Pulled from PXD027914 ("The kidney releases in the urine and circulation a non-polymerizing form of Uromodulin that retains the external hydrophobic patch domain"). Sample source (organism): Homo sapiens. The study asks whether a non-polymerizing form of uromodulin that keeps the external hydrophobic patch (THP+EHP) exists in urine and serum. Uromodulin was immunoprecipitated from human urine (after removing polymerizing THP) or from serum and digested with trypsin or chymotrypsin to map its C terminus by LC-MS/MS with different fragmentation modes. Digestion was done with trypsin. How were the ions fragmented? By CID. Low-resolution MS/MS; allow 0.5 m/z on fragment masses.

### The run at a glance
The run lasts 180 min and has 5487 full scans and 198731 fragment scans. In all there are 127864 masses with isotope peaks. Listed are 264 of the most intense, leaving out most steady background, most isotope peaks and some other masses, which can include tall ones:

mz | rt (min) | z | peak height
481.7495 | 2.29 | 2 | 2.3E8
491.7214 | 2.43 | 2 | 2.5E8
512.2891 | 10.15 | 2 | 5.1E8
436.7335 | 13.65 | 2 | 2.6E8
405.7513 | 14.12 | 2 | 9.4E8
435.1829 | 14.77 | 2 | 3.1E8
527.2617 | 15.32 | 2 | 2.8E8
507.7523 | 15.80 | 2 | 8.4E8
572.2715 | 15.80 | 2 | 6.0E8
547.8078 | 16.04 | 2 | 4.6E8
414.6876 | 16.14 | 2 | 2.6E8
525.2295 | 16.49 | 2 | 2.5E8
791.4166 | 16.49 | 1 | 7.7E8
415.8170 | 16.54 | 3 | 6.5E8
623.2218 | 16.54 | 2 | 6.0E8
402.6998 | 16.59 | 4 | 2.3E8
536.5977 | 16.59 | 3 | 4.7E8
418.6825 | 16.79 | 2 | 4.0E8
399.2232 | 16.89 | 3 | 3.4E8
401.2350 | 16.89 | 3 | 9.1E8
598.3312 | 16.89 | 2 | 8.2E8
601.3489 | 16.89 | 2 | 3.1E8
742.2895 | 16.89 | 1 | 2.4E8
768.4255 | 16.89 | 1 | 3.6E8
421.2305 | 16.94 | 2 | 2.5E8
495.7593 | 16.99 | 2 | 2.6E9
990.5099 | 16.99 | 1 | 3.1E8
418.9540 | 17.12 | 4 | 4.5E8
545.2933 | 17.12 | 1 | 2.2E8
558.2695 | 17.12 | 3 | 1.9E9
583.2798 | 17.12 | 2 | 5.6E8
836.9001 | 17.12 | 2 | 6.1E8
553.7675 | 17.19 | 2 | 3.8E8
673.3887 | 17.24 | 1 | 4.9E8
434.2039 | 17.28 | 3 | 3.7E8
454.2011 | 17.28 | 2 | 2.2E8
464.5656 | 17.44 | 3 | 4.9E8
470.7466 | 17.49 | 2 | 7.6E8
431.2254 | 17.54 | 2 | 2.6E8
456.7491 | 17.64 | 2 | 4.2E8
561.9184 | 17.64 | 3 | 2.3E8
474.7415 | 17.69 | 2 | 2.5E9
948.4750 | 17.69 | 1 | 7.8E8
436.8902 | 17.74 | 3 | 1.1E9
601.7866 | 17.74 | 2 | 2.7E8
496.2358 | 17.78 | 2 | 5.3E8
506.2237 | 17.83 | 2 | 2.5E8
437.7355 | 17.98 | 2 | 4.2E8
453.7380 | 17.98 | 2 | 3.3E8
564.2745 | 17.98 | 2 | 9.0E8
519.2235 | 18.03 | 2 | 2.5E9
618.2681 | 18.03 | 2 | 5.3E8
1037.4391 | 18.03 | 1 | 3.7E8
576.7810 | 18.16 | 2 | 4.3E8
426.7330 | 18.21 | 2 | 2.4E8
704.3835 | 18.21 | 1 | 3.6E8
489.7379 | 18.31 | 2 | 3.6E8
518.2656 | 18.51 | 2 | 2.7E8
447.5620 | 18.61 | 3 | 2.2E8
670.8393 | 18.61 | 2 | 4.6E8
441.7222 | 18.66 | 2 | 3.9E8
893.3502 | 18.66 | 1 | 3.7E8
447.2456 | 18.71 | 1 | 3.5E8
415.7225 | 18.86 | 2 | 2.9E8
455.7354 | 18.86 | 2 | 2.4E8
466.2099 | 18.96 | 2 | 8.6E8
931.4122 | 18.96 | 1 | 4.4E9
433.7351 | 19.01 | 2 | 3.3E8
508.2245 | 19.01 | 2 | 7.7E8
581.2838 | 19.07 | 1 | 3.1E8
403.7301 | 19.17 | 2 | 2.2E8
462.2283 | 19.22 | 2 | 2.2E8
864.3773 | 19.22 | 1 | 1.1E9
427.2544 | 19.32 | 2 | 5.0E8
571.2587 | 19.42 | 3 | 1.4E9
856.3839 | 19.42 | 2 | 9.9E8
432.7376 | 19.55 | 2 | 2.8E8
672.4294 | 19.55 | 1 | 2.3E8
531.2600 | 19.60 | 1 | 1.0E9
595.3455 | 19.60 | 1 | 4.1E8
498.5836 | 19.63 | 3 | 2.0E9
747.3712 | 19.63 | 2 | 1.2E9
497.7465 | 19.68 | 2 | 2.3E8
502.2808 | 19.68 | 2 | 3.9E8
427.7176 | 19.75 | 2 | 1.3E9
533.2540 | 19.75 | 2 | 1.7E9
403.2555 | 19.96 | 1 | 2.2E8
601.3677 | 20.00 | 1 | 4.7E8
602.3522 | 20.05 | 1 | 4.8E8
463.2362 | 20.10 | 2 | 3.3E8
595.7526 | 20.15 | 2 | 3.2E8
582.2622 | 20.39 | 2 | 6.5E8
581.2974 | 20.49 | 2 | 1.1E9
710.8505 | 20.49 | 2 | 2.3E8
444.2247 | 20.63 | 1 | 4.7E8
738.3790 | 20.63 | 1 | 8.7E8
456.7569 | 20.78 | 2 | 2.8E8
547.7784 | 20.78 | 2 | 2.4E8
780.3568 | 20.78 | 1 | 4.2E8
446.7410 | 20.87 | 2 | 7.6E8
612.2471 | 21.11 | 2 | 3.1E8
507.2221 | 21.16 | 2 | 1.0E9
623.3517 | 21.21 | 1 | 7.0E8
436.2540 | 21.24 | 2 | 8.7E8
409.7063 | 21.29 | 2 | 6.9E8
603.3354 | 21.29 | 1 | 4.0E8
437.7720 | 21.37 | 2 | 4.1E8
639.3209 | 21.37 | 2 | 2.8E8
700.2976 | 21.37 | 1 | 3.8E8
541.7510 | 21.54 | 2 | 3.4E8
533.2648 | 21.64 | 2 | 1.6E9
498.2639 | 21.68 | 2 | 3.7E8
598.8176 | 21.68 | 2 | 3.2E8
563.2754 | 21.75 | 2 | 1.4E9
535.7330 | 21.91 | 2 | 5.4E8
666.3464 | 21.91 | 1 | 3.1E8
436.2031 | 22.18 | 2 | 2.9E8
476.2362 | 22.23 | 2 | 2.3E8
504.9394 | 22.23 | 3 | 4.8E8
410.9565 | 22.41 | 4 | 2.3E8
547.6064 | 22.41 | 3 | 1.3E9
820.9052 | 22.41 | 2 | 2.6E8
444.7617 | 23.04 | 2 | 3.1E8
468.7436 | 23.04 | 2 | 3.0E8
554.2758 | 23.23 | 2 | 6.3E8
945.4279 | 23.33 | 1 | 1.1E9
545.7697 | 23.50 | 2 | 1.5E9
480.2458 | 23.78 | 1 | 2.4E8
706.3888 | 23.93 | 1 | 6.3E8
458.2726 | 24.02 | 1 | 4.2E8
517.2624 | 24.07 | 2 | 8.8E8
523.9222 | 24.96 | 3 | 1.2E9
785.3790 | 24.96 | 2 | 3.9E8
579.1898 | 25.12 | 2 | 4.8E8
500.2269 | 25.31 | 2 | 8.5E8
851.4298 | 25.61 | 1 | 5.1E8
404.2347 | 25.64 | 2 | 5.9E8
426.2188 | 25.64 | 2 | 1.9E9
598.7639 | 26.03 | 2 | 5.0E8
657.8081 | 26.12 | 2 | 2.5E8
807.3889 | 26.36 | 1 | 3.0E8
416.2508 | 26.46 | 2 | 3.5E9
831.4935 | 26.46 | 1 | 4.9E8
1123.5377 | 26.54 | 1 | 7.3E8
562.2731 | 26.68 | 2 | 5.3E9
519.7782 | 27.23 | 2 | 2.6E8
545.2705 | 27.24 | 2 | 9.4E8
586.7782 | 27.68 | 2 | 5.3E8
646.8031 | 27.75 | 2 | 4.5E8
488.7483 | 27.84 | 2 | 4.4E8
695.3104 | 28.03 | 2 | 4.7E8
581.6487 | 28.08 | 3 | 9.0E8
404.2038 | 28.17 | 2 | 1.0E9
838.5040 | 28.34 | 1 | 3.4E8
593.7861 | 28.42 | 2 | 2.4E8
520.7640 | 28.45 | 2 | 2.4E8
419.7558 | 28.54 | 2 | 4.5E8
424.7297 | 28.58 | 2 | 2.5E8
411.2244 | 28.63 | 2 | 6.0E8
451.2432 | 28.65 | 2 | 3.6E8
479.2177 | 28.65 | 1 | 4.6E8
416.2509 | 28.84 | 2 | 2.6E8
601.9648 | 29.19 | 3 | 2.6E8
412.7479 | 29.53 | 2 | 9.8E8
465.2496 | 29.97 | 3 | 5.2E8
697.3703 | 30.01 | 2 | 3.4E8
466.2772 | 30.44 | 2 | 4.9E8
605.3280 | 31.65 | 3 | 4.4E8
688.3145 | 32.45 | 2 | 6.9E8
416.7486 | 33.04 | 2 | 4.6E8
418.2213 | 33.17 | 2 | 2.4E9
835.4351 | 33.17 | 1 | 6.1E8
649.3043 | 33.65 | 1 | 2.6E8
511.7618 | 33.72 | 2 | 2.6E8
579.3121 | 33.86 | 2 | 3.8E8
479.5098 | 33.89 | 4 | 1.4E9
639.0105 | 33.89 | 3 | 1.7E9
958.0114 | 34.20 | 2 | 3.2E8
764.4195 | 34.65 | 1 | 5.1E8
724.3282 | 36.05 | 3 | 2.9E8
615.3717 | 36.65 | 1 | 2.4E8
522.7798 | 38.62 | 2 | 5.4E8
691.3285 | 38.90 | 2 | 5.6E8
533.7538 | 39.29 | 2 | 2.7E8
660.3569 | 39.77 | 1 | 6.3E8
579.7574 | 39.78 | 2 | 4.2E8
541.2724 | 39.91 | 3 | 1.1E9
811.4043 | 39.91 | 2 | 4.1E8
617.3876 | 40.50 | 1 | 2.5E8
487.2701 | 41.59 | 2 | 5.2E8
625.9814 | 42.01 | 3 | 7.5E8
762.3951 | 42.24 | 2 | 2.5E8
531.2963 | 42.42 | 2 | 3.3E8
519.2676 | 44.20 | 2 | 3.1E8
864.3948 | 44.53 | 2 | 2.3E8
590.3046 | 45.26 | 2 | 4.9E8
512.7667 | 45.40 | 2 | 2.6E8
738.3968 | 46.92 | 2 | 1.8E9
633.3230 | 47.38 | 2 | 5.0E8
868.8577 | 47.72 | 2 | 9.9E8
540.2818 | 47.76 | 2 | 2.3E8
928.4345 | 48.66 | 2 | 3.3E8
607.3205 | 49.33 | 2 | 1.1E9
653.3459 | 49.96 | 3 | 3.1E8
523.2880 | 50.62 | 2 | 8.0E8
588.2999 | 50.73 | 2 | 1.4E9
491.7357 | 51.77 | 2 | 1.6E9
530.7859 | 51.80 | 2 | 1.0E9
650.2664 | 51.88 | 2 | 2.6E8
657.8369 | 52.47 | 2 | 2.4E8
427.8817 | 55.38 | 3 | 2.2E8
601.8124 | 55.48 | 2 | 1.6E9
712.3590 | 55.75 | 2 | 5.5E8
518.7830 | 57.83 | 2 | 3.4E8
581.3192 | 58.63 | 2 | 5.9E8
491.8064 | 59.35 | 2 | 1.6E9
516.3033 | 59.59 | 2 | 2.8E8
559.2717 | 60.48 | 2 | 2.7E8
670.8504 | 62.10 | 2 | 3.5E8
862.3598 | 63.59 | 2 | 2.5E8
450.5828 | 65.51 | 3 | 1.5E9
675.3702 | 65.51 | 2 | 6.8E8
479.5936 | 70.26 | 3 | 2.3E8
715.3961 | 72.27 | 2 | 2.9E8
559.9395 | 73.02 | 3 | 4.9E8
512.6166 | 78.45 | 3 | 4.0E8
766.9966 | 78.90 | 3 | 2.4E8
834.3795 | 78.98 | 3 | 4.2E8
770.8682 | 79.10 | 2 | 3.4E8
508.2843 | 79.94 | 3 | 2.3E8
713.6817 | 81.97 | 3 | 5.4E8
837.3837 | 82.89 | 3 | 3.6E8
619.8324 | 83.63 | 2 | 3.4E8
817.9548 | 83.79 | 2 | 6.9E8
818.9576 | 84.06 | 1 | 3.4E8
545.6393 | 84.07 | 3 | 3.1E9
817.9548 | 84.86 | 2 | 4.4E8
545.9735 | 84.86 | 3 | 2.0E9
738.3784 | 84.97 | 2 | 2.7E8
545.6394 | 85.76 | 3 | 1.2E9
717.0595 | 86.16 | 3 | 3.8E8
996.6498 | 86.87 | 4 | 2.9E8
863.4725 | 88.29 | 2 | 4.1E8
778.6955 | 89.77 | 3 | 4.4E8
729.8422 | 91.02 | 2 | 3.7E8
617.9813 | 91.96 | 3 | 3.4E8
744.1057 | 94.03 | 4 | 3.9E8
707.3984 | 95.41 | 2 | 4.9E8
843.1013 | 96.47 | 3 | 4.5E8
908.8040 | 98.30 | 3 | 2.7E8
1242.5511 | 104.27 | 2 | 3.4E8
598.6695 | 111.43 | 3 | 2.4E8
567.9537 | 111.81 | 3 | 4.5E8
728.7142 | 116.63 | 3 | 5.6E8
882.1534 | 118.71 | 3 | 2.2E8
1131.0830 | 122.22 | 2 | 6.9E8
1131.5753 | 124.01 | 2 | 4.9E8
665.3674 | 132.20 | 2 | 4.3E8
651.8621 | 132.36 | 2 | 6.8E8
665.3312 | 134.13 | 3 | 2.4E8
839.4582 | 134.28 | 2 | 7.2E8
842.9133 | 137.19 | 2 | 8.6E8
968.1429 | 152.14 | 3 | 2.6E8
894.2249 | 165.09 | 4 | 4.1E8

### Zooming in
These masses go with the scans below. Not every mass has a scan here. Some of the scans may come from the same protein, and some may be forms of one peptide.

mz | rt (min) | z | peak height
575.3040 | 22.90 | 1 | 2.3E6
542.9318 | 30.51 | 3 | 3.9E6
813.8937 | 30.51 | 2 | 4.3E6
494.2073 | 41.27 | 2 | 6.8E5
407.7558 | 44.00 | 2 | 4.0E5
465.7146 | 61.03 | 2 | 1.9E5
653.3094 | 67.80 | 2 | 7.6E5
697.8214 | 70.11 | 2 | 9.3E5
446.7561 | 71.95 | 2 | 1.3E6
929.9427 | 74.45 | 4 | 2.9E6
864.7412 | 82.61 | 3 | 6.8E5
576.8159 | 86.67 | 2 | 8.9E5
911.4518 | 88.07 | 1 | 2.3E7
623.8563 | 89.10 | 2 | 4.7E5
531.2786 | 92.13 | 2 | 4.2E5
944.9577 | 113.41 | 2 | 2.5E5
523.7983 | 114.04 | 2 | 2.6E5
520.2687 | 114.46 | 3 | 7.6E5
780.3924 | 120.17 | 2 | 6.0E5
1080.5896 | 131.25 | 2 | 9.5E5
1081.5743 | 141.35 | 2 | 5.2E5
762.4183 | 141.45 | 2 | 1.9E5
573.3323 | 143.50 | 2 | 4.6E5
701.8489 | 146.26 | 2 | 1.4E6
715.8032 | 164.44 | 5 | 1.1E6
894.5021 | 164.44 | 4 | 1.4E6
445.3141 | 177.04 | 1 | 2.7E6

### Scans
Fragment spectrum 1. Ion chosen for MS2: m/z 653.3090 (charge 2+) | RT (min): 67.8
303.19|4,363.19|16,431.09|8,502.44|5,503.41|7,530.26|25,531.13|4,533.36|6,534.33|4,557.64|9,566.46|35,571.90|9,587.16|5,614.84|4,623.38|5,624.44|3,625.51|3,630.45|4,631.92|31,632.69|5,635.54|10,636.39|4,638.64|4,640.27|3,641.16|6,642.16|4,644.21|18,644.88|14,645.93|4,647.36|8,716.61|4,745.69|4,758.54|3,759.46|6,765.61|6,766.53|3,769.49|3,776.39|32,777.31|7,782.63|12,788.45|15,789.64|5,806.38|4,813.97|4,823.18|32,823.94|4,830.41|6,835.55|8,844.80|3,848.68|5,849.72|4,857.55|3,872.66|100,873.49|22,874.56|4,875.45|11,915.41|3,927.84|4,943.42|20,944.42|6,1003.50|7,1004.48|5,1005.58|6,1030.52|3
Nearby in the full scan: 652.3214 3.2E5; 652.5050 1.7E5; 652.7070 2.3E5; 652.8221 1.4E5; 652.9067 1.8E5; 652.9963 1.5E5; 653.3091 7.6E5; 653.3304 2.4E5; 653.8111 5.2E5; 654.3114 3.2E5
ID: [Carbamyl]-MQQVENGLSEK (highly likely)
Labelled peaks:
  303.19 b2
  363.19 y3
  431.09 b3
  530.26 b4
  531.13 b4 M+1
  533.36 y5
  566.46 y10^2
  644.21 p-18^2
  647.36 y6
  776.39 y7
  777.31 y7 M+1
  830.41 b7
  875.45 y8
  915.41 a8
  943.42 b8
  944.42 b8 M+1
  1003.50 y9
  1004.48 y9 M+1
  1030.52 b9

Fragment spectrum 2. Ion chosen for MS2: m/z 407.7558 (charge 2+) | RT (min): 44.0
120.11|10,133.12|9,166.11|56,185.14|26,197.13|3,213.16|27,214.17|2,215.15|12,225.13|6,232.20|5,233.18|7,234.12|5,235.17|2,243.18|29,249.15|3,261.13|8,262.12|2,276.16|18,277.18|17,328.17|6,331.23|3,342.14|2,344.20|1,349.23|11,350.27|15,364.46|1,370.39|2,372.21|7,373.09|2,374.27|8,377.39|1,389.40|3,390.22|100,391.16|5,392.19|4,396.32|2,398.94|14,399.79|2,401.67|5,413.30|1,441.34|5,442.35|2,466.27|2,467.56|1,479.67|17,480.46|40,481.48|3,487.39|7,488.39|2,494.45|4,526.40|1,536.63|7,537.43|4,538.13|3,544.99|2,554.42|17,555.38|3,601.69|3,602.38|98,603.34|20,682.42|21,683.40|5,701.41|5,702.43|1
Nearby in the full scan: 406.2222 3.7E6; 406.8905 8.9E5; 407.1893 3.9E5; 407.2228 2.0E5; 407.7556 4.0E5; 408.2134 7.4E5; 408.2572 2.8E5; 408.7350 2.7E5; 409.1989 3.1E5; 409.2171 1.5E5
ID: IVDLLKN (almost certain)
Labelled peaks:
  133.12 y1
  185.14 a2
  213.16 b2
  243.18 y2-18
  261.13 y2
  328.17 b3
  374.27 y3
  398.94 p-18^2
  441.34 b4
  487.39 y4
  488.39 y4 M+1
  554.42 b5
  555.38 b5 M+1
  602.38 y5
  603.34 y5 M+1
  682.42 b6
  701.41 y6
  702.43 y6 M+1

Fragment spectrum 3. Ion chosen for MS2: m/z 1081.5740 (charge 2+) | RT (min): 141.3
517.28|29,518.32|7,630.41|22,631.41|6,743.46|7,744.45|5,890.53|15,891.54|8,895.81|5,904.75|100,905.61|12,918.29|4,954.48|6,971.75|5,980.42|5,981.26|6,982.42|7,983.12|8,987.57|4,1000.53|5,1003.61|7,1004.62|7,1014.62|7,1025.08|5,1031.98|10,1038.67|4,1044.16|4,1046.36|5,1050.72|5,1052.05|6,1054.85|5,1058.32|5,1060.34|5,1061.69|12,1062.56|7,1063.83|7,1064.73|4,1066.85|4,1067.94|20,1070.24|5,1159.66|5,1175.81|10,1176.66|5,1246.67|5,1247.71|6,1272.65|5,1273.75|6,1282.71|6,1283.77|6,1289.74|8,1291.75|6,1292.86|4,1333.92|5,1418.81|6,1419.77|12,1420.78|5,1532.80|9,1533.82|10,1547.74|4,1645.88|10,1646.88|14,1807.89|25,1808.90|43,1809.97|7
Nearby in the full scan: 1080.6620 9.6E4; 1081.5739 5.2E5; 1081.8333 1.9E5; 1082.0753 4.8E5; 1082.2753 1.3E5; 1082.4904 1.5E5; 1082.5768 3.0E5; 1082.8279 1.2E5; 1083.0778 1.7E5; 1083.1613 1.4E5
ID: VVGVPYQ[Deamidated]GN[Deamidated]ATALFILPSEGK (almost certain)
Labelled peaks:
  517.28 y5
  518.32 y5 M+1
  630.41 y6
  631.41 y6 M+1
  743.46 y7
  744.45 b7
  890.53 y8
  891.54 y8 M+1
  904.75 y17^2
  987.57 b10
  1003.61 y9
  1031.98 y20^2
  1159.66 b12
  1175.81 y11
  1176.66 y11 M+1
  1246.67 y12
  1272.65 b13
  1418.81 y14
  1419.77 b14
  1420.78 b14 M+1
  1532.80 b15
  1533.82 b15 M+1
  1547.74 y15
  1645.88 b16
  1807.89 y17

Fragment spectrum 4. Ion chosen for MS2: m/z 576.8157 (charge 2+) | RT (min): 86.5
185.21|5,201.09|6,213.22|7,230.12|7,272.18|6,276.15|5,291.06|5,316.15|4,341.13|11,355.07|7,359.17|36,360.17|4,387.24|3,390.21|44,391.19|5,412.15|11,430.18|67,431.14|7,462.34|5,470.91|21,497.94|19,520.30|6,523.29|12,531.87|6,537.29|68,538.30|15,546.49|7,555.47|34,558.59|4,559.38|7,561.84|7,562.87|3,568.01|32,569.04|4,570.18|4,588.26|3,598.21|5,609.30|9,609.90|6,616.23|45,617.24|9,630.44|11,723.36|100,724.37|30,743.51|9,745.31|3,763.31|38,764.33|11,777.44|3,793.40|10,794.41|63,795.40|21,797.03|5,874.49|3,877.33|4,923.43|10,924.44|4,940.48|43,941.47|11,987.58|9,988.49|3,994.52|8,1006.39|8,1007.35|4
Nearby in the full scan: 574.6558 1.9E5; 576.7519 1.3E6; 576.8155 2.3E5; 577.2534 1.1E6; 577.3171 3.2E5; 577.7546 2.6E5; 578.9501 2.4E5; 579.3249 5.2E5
ID: LVFNRPFLM[Oxidation] (more likely than not)
Labelled peaks:
  185.21 a2
  213.22 b2
  470.91 y7^2
  520.30 y8^2
  523.29 y4
  568.01 p-18^2
  630.44 b5
  793.40 y6
  874.49 b7
  923.43 y7-17
  924.44 y7-17 M+1
  940.48 y7
  941.47 y7 M+1
  987.58 b8
  988.49 b8 M+1

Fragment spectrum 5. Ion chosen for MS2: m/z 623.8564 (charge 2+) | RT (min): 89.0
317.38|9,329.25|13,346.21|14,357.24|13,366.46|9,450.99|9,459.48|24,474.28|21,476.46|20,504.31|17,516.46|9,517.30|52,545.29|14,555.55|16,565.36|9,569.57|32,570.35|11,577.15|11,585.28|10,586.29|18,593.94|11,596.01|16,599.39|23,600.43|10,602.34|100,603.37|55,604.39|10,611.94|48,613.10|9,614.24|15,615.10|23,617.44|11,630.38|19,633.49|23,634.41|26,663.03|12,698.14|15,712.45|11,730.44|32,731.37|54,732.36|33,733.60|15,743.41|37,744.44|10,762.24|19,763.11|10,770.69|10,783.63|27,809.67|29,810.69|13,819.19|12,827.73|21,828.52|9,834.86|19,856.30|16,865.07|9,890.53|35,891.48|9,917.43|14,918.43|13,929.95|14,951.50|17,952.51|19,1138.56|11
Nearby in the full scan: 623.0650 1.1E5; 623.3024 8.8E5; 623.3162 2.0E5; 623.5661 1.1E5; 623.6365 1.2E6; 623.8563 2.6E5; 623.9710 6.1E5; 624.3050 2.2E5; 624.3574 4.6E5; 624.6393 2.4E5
Relative to scan 3, this peptide measures about 915.44 Da lighter. The peaks in common include scan 3's y5, y6, y7 and y8. Moved by the same mass: that scan's b13 to 357.24 (b4 here), b14 to 504.31 (b5 here), b15 to 617.44 (b6 here), b16 to 730.44 (b7 here).
ID: ATALFILPSEGK (highly likely)
Labelled peaks:
  329.25 a4
  357.24 b4
  504.31 b5
  517.30 y5
  599.39 b6-18
  600.43 b6-18 M+1
  615.10 p-18^2
  617.44 b6
  630.38 y6
  712.45 b7-18
  730.44 b7
  743.41 y7
  744.44 y7 M+1
  890.53 y8
  891.48 y8 M+1

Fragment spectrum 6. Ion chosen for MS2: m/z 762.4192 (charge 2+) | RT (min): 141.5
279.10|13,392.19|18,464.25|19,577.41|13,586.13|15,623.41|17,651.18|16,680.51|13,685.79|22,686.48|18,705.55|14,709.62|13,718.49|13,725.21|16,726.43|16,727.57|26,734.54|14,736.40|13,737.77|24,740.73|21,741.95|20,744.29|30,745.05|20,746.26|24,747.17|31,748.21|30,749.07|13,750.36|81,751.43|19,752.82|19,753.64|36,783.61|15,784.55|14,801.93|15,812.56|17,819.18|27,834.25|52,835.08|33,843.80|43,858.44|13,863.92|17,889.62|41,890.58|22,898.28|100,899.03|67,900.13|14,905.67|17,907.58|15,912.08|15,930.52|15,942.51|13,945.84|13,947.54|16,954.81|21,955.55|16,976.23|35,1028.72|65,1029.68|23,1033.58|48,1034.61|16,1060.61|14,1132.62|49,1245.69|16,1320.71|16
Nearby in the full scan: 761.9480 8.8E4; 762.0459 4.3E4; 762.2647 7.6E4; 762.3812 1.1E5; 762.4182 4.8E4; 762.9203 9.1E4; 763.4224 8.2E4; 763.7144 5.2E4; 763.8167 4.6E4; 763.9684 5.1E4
ID: MFIVDNNILFLGK (almost certain)
Labelled peaks:
  279.10 b2
  392.19 b3
  464.25 y4
  577.41 y5
  623.41 y11^2
  753.64 p-18^2
  834.25 b7
  835.08 b7 M+1
  930.52 b8-17
  947.54 b8
  1033.58 y9
  1034.61 y9 M+1
  1060.61 b9
  1132.62 y10
  1245.69 y11
  1320.71 b11

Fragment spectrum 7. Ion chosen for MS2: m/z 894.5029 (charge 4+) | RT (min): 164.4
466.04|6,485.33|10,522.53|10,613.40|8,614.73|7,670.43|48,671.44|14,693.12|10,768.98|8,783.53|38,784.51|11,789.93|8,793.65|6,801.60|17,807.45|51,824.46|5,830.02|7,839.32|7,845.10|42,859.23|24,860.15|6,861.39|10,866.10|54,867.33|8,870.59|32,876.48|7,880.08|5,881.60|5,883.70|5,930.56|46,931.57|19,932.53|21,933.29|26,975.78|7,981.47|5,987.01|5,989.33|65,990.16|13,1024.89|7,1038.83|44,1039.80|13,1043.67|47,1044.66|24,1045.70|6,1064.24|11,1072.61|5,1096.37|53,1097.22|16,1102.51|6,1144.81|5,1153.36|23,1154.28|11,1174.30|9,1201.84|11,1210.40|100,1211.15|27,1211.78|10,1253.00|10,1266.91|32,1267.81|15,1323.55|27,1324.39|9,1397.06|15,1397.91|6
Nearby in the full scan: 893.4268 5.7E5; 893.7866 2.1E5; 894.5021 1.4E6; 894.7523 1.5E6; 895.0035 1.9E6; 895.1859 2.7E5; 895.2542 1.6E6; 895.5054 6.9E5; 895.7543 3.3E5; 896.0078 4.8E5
ID: LNSQRLVFNRPFLMFIVDNNILFLGKVNRP (almost certain)
Labelled peaks:
  466.04 y8^2
  485.33 y4
  522.53 y9^2
  613.40 y5
  670.43 y6
  671.44 y6 M+1
  693.12 y12^2 or b17^3
  783.53 y7
  784.51 y7 M+1
  807.45 b20^3
  845.10 b21^3
  859.23 b14^2
  930.56 y8
  931.57 y8 M+1
  932.53 b15^2
  989.33 b16^2
  1038.83 b17^2
  1043.67 y9
  1044.66 y9 M+1
  1064.24 b27^3
  1072.61 b9
  1096.37 b18^2
  1153.36 b19^2
  1174.30 y20^2
  1210.40 b20^2
  1211.78 b10-17
  1266.91 b21^2
  1323.55 b22^2
  1397.06 b23^2

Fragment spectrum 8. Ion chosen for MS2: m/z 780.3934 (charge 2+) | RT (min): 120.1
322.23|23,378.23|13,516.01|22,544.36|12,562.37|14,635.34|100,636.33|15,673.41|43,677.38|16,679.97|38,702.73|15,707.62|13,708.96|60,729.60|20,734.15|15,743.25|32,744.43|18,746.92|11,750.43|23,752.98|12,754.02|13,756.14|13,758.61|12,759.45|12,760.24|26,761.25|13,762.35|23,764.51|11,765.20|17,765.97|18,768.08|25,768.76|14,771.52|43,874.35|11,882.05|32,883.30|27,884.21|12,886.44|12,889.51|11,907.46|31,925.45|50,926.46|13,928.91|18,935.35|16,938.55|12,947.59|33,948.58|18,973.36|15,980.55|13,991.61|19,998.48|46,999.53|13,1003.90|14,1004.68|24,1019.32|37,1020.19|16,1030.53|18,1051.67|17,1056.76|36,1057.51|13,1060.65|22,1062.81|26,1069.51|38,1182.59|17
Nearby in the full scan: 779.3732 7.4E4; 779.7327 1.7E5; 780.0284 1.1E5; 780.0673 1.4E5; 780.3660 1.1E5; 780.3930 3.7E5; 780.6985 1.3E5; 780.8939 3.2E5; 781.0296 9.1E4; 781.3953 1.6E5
ID: TLYLADTFPTN[Deamidated]FR (highly likely)
Labelled peaks:
  322.23 y2
  378.23 b3
  544.36 b5-18
  562.37 b5
  635.34 y5
  636.33 y5 M+1
  673.41 y11^2
  677.38 b6
  750.43 a7
  771.52 p-18^2
  883.30 y7
  884.21 y7 M+1
  907.46 b8-18
  925.45 b8
  926.46 b8 M+1
  998.48 y8
  999.53 y8 M+1
  1069.51 y9
  1182.59 y10

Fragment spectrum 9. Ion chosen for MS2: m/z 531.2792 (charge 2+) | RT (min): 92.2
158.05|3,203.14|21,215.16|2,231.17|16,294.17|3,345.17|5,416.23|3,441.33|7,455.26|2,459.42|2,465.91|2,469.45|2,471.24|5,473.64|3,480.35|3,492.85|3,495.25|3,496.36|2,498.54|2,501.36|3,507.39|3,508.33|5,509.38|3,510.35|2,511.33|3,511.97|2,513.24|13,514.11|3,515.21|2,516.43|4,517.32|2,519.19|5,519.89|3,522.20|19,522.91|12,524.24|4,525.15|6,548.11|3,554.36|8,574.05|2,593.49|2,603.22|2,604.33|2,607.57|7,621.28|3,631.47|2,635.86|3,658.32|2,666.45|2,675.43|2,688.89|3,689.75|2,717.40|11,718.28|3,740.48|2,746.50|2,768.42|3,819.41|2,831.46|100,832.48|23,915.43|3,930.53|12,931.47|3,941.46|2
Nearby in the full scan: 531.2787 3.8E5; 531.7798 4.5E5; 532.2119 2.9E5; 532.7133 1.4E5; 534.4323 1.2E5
ID: MVNYIFFK (almost certain)
Labelled peaks:
  203.14 a2
  231.17 b2
  294.17 y2
  345.17 b3
  416.23 y6^2
  441.33 y3
  508.33 b4
  522.20 p-18^2
  554.36 y4
  603.22 b5-18
  621.28 b5
  717.40 y5
  718.28 y5 M+1
  768.42 b6
  831.46 y6
  832.48 y6 M+1
  915.43 b7
  930.53 y7
  931.47 y7 M+1

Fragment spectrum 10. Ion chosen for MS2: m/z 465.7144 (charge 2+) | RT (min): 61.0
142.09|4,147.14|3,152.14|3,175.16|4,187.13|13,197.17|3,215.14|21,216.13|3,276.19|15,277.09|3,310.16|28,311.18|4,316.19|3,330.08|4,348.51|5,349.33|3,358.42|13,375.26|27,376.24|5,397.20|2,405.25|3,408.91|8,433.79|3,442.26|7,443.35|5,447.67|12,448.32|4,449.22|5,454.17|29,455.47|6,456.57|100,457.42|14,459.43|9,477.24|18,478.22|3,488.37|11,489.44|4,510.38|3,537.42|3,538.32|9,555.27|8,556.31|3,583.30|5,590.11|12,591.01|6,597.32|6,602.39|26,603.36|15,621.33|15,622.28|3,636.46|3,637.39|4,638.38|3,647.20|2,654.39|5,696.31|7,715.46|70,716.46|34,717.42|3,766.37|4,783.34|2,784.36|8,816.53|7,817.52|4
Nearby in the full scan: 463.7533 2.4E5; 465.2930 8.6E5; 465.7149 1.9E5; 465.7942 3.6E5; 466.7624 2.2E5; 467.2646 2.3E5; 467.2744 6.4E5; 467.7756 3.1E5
ID: FSIEGSYQ (almost certain)
Labelled peaks:
  147.14 y1
  310.16 y2
  397.20 y3
  449.22 a4
  454.17 y4
  456.57 p-18^2
  477.24 b4
  478.22 b4 M+1
  583.30 y5
  621.33 b6
  622.28 b6 M+1
  696.31 y6
  783.34 y7
  784.36 b7

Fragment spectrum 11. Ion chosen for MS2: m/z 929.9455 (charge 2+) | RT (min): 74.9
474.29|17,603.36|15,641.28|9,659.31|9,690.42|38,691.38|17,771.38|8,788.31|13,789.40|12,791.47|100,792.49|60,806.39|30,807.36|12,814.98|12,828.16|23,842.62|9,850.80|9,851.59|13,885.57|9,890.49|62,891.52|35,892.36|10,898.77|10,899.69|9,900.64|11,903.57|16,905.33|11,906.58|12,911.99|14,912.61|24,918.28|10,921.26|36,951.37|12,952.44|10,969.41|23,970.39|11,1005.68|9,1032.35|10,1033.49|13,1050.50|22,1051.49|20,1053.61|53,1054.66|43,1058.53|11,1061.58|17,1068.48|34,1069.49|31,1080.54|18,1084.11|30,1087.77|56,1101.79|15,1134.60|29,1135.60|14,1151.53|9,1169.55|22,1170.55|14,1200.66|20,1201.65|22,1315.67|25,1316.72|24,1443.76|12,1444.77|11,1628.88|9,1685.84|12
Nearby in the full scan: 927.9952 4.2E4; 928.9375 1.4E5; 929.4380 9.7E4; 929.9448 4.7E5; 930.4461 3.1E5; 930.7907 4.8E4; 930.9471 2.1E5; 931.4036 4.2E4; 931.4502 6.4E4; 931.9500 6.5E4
ID: GTQEQDFYVTSETVVR (almost certain)
Labelled peaks:
  474.29 y4
  603.36 y5
  641.28 b6-18
  659.31 b6
  690.42 y6
  691.38 y6 M+1
  788.31 b7-18
  791.47 y7
  792.49 y7 M+1
  806.39 b7
  807.36 b7 M+1
  890.49 y8
  891.52 y8 M+1
  921.26 p-18^2
  951.37 b8-18
  969.41 b8
  970.39 b8 M+1
  1050.50 b9-18
  1053.61 y9
  1054.66 y9 M+1
  1068.48 b9
  1151.53 b10-18
  1169.55 b10
  1170.55 b10 M+1
  1200.66 y10
  1315.67 y11
  1316.72 y11 M+1
  1443.76 y12
  1444.77 y12 M+1

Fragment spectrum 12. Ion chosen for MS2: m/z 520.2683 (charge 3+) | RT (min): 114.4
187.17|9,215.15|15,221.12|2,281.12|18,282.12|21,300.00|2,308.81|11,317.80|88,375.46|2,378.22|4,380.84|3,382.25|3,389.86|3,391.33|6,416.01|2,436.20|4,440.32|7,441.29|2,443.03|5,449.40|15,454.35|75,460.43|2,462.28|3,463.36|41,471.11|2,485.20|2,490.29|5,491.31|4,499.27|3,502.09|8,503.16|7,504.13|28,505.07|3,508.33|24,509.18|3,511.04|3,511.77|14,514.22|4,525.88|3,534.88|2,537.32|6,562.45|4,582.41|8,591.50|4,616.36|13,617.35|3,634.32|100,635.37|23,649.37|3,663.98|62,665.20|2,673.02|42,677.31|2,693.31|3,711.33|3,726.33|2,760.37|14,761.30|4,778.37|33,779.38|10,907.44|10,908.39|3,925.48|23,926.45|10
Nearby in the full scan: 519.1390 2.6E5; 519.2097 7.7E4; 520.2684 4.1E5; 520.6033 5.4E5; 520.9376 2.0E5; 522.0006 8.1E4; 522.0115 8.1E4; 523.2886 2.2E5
Relative to scan 8, this peptide measures about 0.99 Da lighter. Recurring here: scan 8's b3, b6, b8 and y11^2.
ID: TLYLADTFPTNFR (almost certain)
Labelled peaks:
  187.17 a2
  215.15 b2
  317.80 y5^2
  378.22 b3
  389.86 b7^2
  391.33 y6^2
  436.20 y3
  454.35 b8-18^2
  463.36 b8^2
  499.27 y8^2
  511.77 b9^2
  534.88 y9^2
  537.32 y4
  591.50 y10^2
  616.36 y5-18
  634.32 y5
  635.37 y5 M+1
  663.98 y11-18^2
  673.02 y11^2
  677.31 b6
  760.37 b7-18
  761.30 b7-18 M+1
  778.37 b7
  779.38 b7 M+1
  907.44 b8-18
  908.39 b8-18 M+1
  925.48 b8
  926.45 b8 M+1

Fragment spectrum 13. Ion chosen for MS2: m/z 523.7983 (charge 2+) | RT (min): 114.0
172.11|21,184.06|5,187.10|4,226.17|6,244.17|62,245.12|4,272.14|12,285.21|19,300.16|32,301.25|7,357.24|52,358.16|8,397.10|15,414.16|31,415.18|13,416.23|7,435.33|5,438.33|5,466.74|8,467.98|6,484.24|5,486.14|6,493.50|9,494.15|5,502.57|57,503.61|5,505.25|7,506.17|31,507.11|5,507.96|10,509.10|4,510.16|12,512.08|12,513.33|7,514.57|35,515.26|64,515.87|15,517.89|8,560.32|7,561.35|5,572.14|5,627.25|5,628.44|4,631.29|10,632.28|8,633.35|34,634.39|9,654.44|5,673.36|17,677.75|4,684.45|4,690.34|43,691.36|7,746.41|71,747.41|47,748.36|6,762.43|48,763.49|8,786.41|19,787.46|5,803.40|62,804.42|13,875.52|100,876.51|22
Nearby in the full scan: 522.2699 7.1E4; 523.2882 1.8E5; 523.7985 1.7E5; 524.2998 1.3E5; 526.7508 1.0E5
ID: [Carbamyl]-QLELYLPK (highly likely)
Labelled peaks:
  172.11 b1
  226.17 y2-18
  244.17 y2
  285.21 b2
  357.24 y3
  358.16 y3 M+1
  397.10 b3-17
  414.16 b3
  438.33 y7^2
  510.16 b4-17
  515.26 p-18^2
  633.35 y5
  634.39 y5 M+1
  673.36 b5-17
  690.34 b5
  691.36 b5 M+1
  762.43 y6
  763.49 y6 M+1
  786.41 b6-17
  787.46 b6-17 M+1
  803.40 b6
  804.42 b6 M+1
  875.52 y7
  876.51 y7 M+1

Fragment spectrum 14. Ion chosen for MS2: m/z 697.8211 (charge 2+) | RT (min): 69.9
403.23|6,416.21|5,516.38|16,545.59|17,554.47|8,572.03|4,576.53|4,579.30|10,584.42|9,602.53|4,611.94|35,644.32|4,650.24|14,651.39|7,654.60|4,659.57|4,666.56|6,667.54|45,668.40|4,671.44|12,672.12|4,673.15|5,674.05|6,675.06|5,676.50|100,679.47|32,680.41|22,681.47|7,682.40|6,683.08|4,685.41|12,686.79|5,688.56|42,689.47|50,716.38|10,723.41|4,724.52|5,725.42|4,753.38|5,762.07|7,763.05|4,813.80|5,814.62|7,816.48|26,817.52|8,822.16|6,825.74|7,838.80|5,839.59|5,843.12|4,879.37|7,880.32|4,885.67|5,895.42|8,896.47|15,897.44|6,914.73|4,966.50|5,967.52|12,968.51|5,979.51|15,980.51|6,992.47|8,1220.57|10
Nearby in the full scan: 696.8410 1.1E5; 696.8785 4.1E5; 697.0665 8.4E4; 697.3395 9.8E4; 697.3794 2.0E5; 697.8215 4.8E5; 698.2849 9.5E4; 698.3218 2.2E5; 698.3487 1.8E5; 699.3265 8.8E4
ID: [Carbamyl]-EDQYHYLLDR (highly likely)
Labelled peaks:
  403.23 y3
  416.21 b3
  516.38 y4
  579.30 b4
  611.94 y9^2
  679.47 y5
  688.56 p-18^2
  716.38 b5
  816.48 y6
  817.52 y6 M+1
  879.37 b6
  880.32 b6 M+1
  979.51 y7
  980.51 y7 M+1
  992.47 b7
  1220.57 b9

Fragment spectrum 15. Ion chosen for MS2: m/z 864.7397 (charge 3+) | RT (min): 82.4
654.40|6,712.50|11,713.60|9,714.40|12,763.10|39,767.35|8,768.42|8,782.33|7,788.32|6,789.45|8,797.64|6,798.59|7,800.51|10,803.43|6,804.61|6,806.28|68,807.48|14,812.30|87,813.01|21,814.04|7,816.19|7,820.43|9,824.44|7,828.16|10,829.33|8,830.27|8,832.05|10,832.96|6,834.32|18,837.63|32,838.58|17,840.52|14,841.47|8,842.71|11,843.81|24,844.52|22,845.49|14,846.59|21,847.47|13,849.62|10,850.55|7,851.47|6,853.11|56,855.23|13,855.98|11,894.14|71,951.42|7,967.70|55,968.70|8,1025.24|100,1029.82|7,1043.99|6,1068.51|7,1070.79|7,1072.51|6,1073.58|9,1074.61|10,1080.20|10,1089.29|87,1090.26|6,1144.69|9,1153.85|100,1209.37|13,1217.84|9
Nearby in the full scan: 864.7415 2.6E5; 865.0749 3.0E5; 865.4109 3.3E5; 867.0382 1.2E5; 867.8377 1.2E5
ID: GTQEQDFYVTSETVVRVPM[Oxidation]M[Oxidation]SR (highly likely)
Labelled peaks:
  712.50 y12^2
  763.10 y13^2
  788.32 b7-18
  806.28 b7
  812.30 y14^2 or y20^3
  894.14 y15^2
  951.42 b8-18
  967.70 y16^2
  1025.24 y17^2
  1068.51 b9
  1089.29 y18^2
  1153.85 y19^2
  1217.84 y20^2

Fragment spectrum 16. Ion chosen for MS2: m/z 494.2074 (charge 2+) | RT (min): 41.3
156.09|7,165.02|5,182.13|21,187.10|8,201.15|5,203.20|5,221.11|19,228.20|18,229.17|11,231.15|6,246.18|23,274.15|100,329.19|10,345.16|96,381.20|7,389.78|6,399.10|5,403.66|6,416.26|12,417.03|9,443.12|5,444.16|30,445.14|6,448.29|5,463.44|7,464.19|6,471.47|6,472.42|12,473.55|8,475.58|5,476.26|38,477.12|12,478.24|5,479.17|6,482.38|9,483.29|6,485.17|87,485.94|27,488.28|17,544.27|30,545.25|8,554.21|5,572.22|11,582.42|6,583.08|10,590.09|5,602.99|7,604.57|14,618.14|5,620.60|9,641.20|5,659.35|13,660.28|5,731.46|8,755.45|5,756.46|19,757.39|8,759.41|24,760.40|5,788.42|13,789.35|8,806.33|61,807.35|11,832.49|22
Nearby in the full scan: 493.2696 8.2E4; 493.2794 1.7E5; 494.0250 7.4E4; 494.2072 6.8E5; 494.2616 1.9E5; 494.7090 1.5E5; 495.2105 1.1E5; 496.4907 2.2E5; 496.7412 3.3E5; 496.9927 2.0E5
Relative to scan 11, the neutral mass is about 871.48 Da lighter. Recurring here: scan 11's b6 and b7. Shifted by that mass: that scan's y9 to 182.13 (y1 here), y10 to 329.19 (y2 here), y11 to 444.16 (y3 here), y12 to 572.22 (y4 here).
ID: GTQEQDFY (almost certain)
Labelled peaks:
  182.13 y1
  329.19 y2
  399.10 b4-17
  416.26 b4
  444.16 y3
  445.14 y3 M+1
  485.17 p-18^2
  544.27 b5
  545.25 b5 M+1
  554.21 y4-18
  572.22 y4
  641.20 b6-18
  659.35 b6
  660.28 b6 M+1
  788.42 b7-18
  806.33 b7
  807.35 b7 M+1

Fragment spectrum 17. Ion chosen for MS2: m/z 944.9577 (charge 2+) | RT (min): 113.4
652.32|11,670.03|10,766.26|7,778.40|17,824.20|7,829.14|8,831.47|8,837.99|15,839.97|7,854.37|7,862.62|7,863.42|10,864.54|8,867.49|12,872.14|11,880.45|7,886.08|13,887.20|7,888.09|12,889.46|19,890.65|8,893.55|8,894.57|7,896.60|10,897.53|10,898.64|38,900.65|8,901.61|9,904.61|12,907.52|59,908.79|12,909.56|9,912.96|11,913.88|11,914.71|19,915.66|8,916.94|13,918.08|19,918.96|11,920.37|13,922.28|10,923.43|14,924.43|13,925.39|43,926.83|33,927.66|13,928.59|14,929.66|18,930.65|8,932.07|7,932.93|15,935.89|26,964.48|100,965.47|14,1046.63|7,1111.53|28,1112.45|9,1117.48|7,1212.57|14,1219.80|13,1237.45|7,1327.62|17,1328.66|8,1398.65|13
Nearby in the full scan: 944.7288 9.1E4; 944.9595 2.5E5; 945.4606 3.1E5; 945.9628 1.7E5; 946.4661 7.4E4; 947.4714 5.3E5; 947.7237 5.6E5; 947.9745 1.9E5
Compared with scan 12, this peptide measures about 330.12 Da heavier. Recurring here: that scan's b7 and b8. Moved by the same mass, divided by the ion's charge: that scan's y3 to 766.26 (y7 here), y4 to 867.49 (y8 here), y5 to 964.48 (y9 here), y11^2 to 837.99 (y15^2 here).
ID: TLYLADTFPTNFRDSAG (almost certain)
Labelled peaks:
  652.32 y6
  766.26 y7
  778.40 b7
  837.99 y15^2
  867.49 y8
  898.64 b16-18^2
  907.52 b16^2 or b8-18
  925.39 b8
  935.89 p-18^2
  964.48 y9
  965.47 y9 M+1
  1111.53 y10
  1112.45 y10 M+1
  1212.57 y11
  1327.62 y12
  1328.66 y12 M+1
  1398.65 y13

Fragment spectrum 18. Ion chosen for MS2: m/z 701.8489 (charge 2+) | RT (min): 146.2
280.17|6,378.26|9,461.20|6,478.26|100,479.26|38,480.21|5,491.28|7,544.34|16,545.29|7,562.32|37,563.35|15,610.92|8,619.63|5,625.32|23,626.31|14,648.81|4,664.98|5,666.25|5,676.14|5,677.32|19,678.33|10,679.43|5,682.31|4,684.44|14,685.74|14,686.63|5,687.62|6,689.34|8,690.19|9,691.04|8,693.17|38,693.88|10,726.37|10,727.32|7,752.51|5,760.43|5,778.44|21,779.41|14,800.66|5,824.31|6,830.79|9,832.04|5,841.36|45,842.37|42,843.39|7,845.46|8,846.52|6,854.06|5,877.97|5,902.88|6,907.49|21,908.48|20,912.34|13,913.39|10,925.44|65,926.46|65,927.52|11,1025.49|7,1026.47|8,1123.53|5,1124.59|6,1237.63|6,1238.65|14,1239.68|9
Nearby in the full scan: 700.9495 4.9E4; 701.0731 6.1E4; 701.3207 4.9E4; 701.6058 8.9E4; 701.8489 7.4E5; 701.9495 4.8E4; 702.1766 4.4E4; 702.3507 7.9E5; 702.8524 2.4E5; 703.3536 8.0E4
Against scan 12, this peptide measures about 156.10 Da lighter. The peaks in common include scan 12's b3, b6, b7 and b8. Shifted by that mass: scan 12's y3 to 280.17 (y2 here), y5 to 478.26 (y4 here).
ID: TLYLADTFPTNF (almost certain)
Labelled peaks:
  280.17 y2
  378.26 b3
  461.20 y4-17
  478.26 y4
  479.26 y4 M+1
  491.28 b4
  544.34 b5-18
  562.32 b5
  563.35 b5 M+1
  625.32 y5
  677.32 b6
  678.33 b6 M+1
  693.17 p-18^2
  726.37 y6
  760.43 b7-18
  778.44 b7
  779.41 b7 M+1
  824.31 y7-17
  841.36 y7
  907.49 b8-18
  912.34 y8
  925.44 b8
  1025.49 y9
  1123.53 b10
  1237.63 b11

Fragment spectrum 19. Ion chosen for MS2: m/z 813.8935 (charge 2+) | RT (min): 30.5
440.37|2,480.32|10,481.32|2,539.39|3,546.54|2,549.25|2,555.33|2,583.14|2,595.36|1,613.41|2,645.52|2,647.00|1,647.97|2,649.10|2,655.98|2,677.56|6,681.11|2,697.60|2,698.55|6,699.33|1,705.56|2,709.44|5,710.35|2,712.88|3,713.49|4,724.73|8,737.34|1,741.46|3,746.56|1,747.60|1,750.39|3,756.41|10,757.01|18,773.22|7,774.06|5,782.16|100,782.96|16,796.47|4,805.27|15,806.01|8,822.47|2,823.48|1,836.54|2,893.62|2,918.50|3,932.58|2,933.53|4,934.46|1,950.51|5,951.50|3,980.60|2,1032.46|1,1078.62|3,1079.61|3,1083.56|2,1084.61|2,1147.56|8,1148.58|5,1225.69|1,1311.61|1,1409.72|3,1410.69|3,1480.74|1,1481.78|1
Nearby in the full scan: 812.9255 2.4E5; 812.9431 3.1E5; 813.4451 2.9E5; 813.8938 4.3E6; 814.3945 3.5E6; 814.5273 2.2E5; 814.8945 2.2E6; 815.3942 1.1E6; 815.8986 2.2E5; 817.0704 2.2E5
ID: DSAGAM[Oxidation]KQINDYVAK (almost certain)
Labelled peaks:
  480.32 y4
  481.32 y4 M+1
  595.36 y5
  613.41 y10^2
  649.10 y11^2
  709.44 y6
  710.35 y6 M+1
  712.88 y13^2
  756.41 y14^2
  822.47 y7
  823.48 y7 M+1
  918.50 b9
  932.58 y8-18
  933.53 y8-17
  934.46 y8-17 M+1
  950.51 y8
  951.50 y8 M+1
  1078.62 y9
  1147.56 b11
  1148.58 b11 M+1
  1409.72 b13
  1410.69 b13 M+1
  1480.74 b14
  1481.78 b14 M+1

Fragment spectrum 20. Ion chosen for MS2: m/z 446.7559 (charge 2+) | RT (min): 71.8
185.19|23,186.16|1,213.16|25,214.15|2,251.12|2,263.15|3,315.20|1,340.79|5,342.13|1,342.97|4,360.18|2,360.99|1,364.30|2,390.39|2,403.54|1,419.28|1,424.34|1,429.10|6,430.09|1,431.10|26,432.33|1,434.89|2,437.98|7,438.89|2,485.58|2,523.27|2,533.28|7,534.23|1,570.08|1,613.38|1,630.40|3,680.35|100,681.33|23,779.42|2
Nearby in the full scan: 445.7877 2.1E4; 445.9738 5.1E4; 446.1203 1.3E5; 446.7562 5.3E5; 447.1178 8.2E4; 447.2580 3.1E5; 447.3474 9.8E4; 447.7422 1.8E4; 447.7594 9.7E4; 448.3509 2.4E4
ID: LVFNRPF (almost certain)
Labelled peaks:
  185.19 a2
  213.16 b2
  263.15 y2
  340.79 y5^2
  360.18 b3
  419.28 y3
  437.98 p-18^2
  533.28 y4
  534.23 y4 M+1
  630.40 b5
  680.35 y5
  681.33 y5 M+1

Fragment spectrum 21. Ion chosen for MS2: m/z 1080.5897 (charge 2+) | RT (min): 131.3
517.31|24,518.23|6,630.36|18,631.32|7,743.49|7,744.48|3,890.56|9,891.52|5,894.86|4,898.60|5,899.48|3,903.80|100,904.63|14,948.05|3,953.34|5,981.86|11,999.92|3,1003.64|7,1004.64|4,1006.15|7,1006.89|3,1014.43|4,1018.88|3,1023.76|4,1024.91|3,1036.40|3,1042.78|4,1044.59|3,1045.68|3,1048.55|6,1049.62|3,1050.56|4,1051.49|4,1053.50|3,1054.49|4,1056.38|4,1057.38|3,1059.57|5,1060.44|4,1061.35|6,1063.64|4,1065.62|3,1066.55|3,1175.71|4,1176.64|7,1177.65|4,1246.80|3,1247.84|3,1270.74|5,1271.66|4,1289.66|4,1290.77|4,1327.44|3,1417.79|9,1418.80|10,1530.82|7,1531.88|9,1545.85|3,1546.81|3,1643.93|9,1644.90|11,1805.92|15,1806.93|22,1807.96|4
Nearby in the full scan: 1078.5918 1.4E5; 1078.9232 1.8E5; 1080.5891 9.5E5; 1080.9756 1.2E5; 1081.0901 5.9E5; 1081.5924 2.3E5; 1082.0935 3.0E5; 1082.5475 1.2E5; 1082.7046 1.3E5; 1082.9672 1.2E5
Compared with scan 3, the neutral mass is about 1.97 Da lighter. The peaks in common include that scan's y5, y6, y8, y9, y11 and y12.
ID: VVGVPYQGNATALFILPSEGK (almost certain)
Labelled peaks:
  517.31 y5
  518.23 y5 M+1
  630.36 y6
  631.32 y6 M+1
  890.56 y8
  891.52 y8 M+1
  903.80 y17^2
  981.86 y19^2
  1003.64 y9
  1004.64 y9 M+1
  1175.71 y11
  1246.80 y12
  1247.84 y12 M+1
  1270.74 b13
  1271.66 b13 M+1
  1417.79 y14 or b14
  1530.82 b15
  1545.85 y15
  1546.81 y15 M+1
  1643.93 b16
  1805.92 y17

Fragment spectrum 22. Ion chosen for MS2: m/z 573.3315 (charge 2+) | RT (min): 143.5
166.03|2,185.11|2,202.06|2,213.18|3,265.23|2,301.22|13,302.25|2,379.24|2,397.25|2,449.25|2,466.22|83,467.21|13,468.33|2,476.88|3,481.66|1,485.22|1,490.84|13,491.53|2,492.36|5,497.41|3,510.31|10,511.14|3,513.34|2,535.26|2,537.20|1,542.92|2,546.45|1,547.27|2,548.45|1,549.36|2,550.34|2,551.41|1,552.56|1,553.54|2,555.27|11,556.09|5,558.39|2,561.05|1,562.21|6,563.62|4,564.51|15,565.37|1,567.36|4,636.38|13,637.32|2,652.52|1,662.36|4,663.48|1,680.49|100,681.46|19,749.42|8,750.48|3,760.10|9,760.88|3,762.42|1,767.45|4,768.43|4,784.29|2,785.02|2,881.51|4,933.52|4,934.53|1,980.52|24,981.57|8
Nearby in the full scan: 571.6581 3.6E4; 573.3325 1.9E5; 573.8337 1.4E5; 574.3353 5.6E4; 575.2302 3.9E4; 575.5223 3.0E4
ID: VLPSLGISNVF (almost certain)
Labelled peaks:
  166.03 y1
  213.18 b2
  265.23 y2
  397.25 b4
  449.25 y4-17
  466.22 y4
  467.21 y4 M+1
  492.36 b5-18
  510.31 b5
  511.14 b5 M+1
  562.21 y5-17
  564.51 p-18^2
  567.36 b6
  636.38 y6
  637.32 y6 M+1
  662.36 b7-18
  663.48 b7-18 M+1
  680.49 b7
  681.46 b7 M+1
  767.45 b8
  881.51 b9
  933.52 y9
  934.53 y9 M+1
  980.52 b10
  981.57 b10 M+1

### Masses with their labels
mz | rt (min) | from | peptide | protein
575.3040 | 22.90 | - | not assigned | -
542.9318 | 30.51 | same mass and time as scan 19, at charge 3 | DSAGAM[Oxidation]KQINDYVAK | SERPINA5
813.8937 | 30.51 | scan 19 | DSAGAM[Oxidation]KQINDYVAK | SERPINA5
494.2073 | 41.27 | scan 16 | GTQEQDFY | SERPINA5
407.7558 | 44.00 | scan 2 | IVDLLKN | SERPINA5 (or a close relative)
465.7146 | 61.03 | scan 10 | FSIEGSYQ | SERPINA5
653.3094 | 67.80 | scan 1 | [Carbamyl]-MQQVENGLSEK | SERPINA5
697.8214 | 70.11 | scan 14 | [Carbamyl]-EDQYHYLLDR | SERPINA5
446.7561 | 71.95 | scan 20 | LVFNRPF | SERPINA5
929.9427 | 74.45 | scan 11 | GTQEQDFYVTSETVVR | SERPINA5
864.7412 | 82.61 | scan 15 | GTQEQDFYVTSETVVRVPM[Oxidation]M[Oxidation]SR | SERPINA5
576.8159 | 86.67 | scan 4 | LVFNRPFLM[Oxidation] (uncertain) | SERPINA5, if the peptide is right
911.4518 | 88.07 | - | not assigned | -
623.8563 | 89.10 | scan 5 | ATALFILPSEGK | SERPINA5
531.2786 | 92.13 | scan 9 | MVNYIFFK | SERPINA5
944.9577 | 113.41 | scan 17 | TLYLADTFPTNFRDSAG | SERPINA5
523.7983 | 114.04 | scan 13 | [Carbamyl]-QLELYLPK | SERPINA5
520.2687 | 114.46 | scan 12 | TLYLADTFPTNFR | SERPINA5
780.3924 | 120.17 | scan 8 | TLYLADTFPTN[Deamidated]FR | SERPINA5
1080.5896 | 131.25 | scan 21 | VVGVPYQGNATALFILPSEGK | SERPINA5
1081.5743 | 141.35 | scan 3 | VVGVPYQ[Deamidated]GN[Deamidated]ATALFILPSEGK | SERPINA5
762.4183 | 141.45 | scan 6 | MFIVDNNILFLGK | SERPINA5
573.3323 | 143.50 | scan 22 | VLPSLGISNVF | SERPINA5
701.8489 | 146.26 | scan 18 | TLYLADTFPTNF | SERPINA5
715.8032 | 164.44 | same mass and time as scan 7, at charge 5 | LNSQRLVFNRPFLMFIVDNNILFLGKVNRP | SERPINA5
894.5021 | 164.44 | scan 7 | LNSQRLVFNRPFLMFIVDNNILFLGKVNRP | SERPINA5
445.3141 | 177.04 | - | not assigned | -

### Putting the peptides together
- Scans 1, 2, 3, 5, 6, 7, 8, 9, 10, 11, 12, 13, 14, 15, 16, 17, 18, 19, 20, 21 and 22: 19 peptides of Plasma serine protease inhibitor (SERPINA5, P05154). These scans cover residues 151-178, 184-190, 199-206, 217-248, 254-285, 298-313, 317-327 and 377-406 of its 406 residues. 1 of the peptides could also come from a close relative. Scan 4 may belong here too.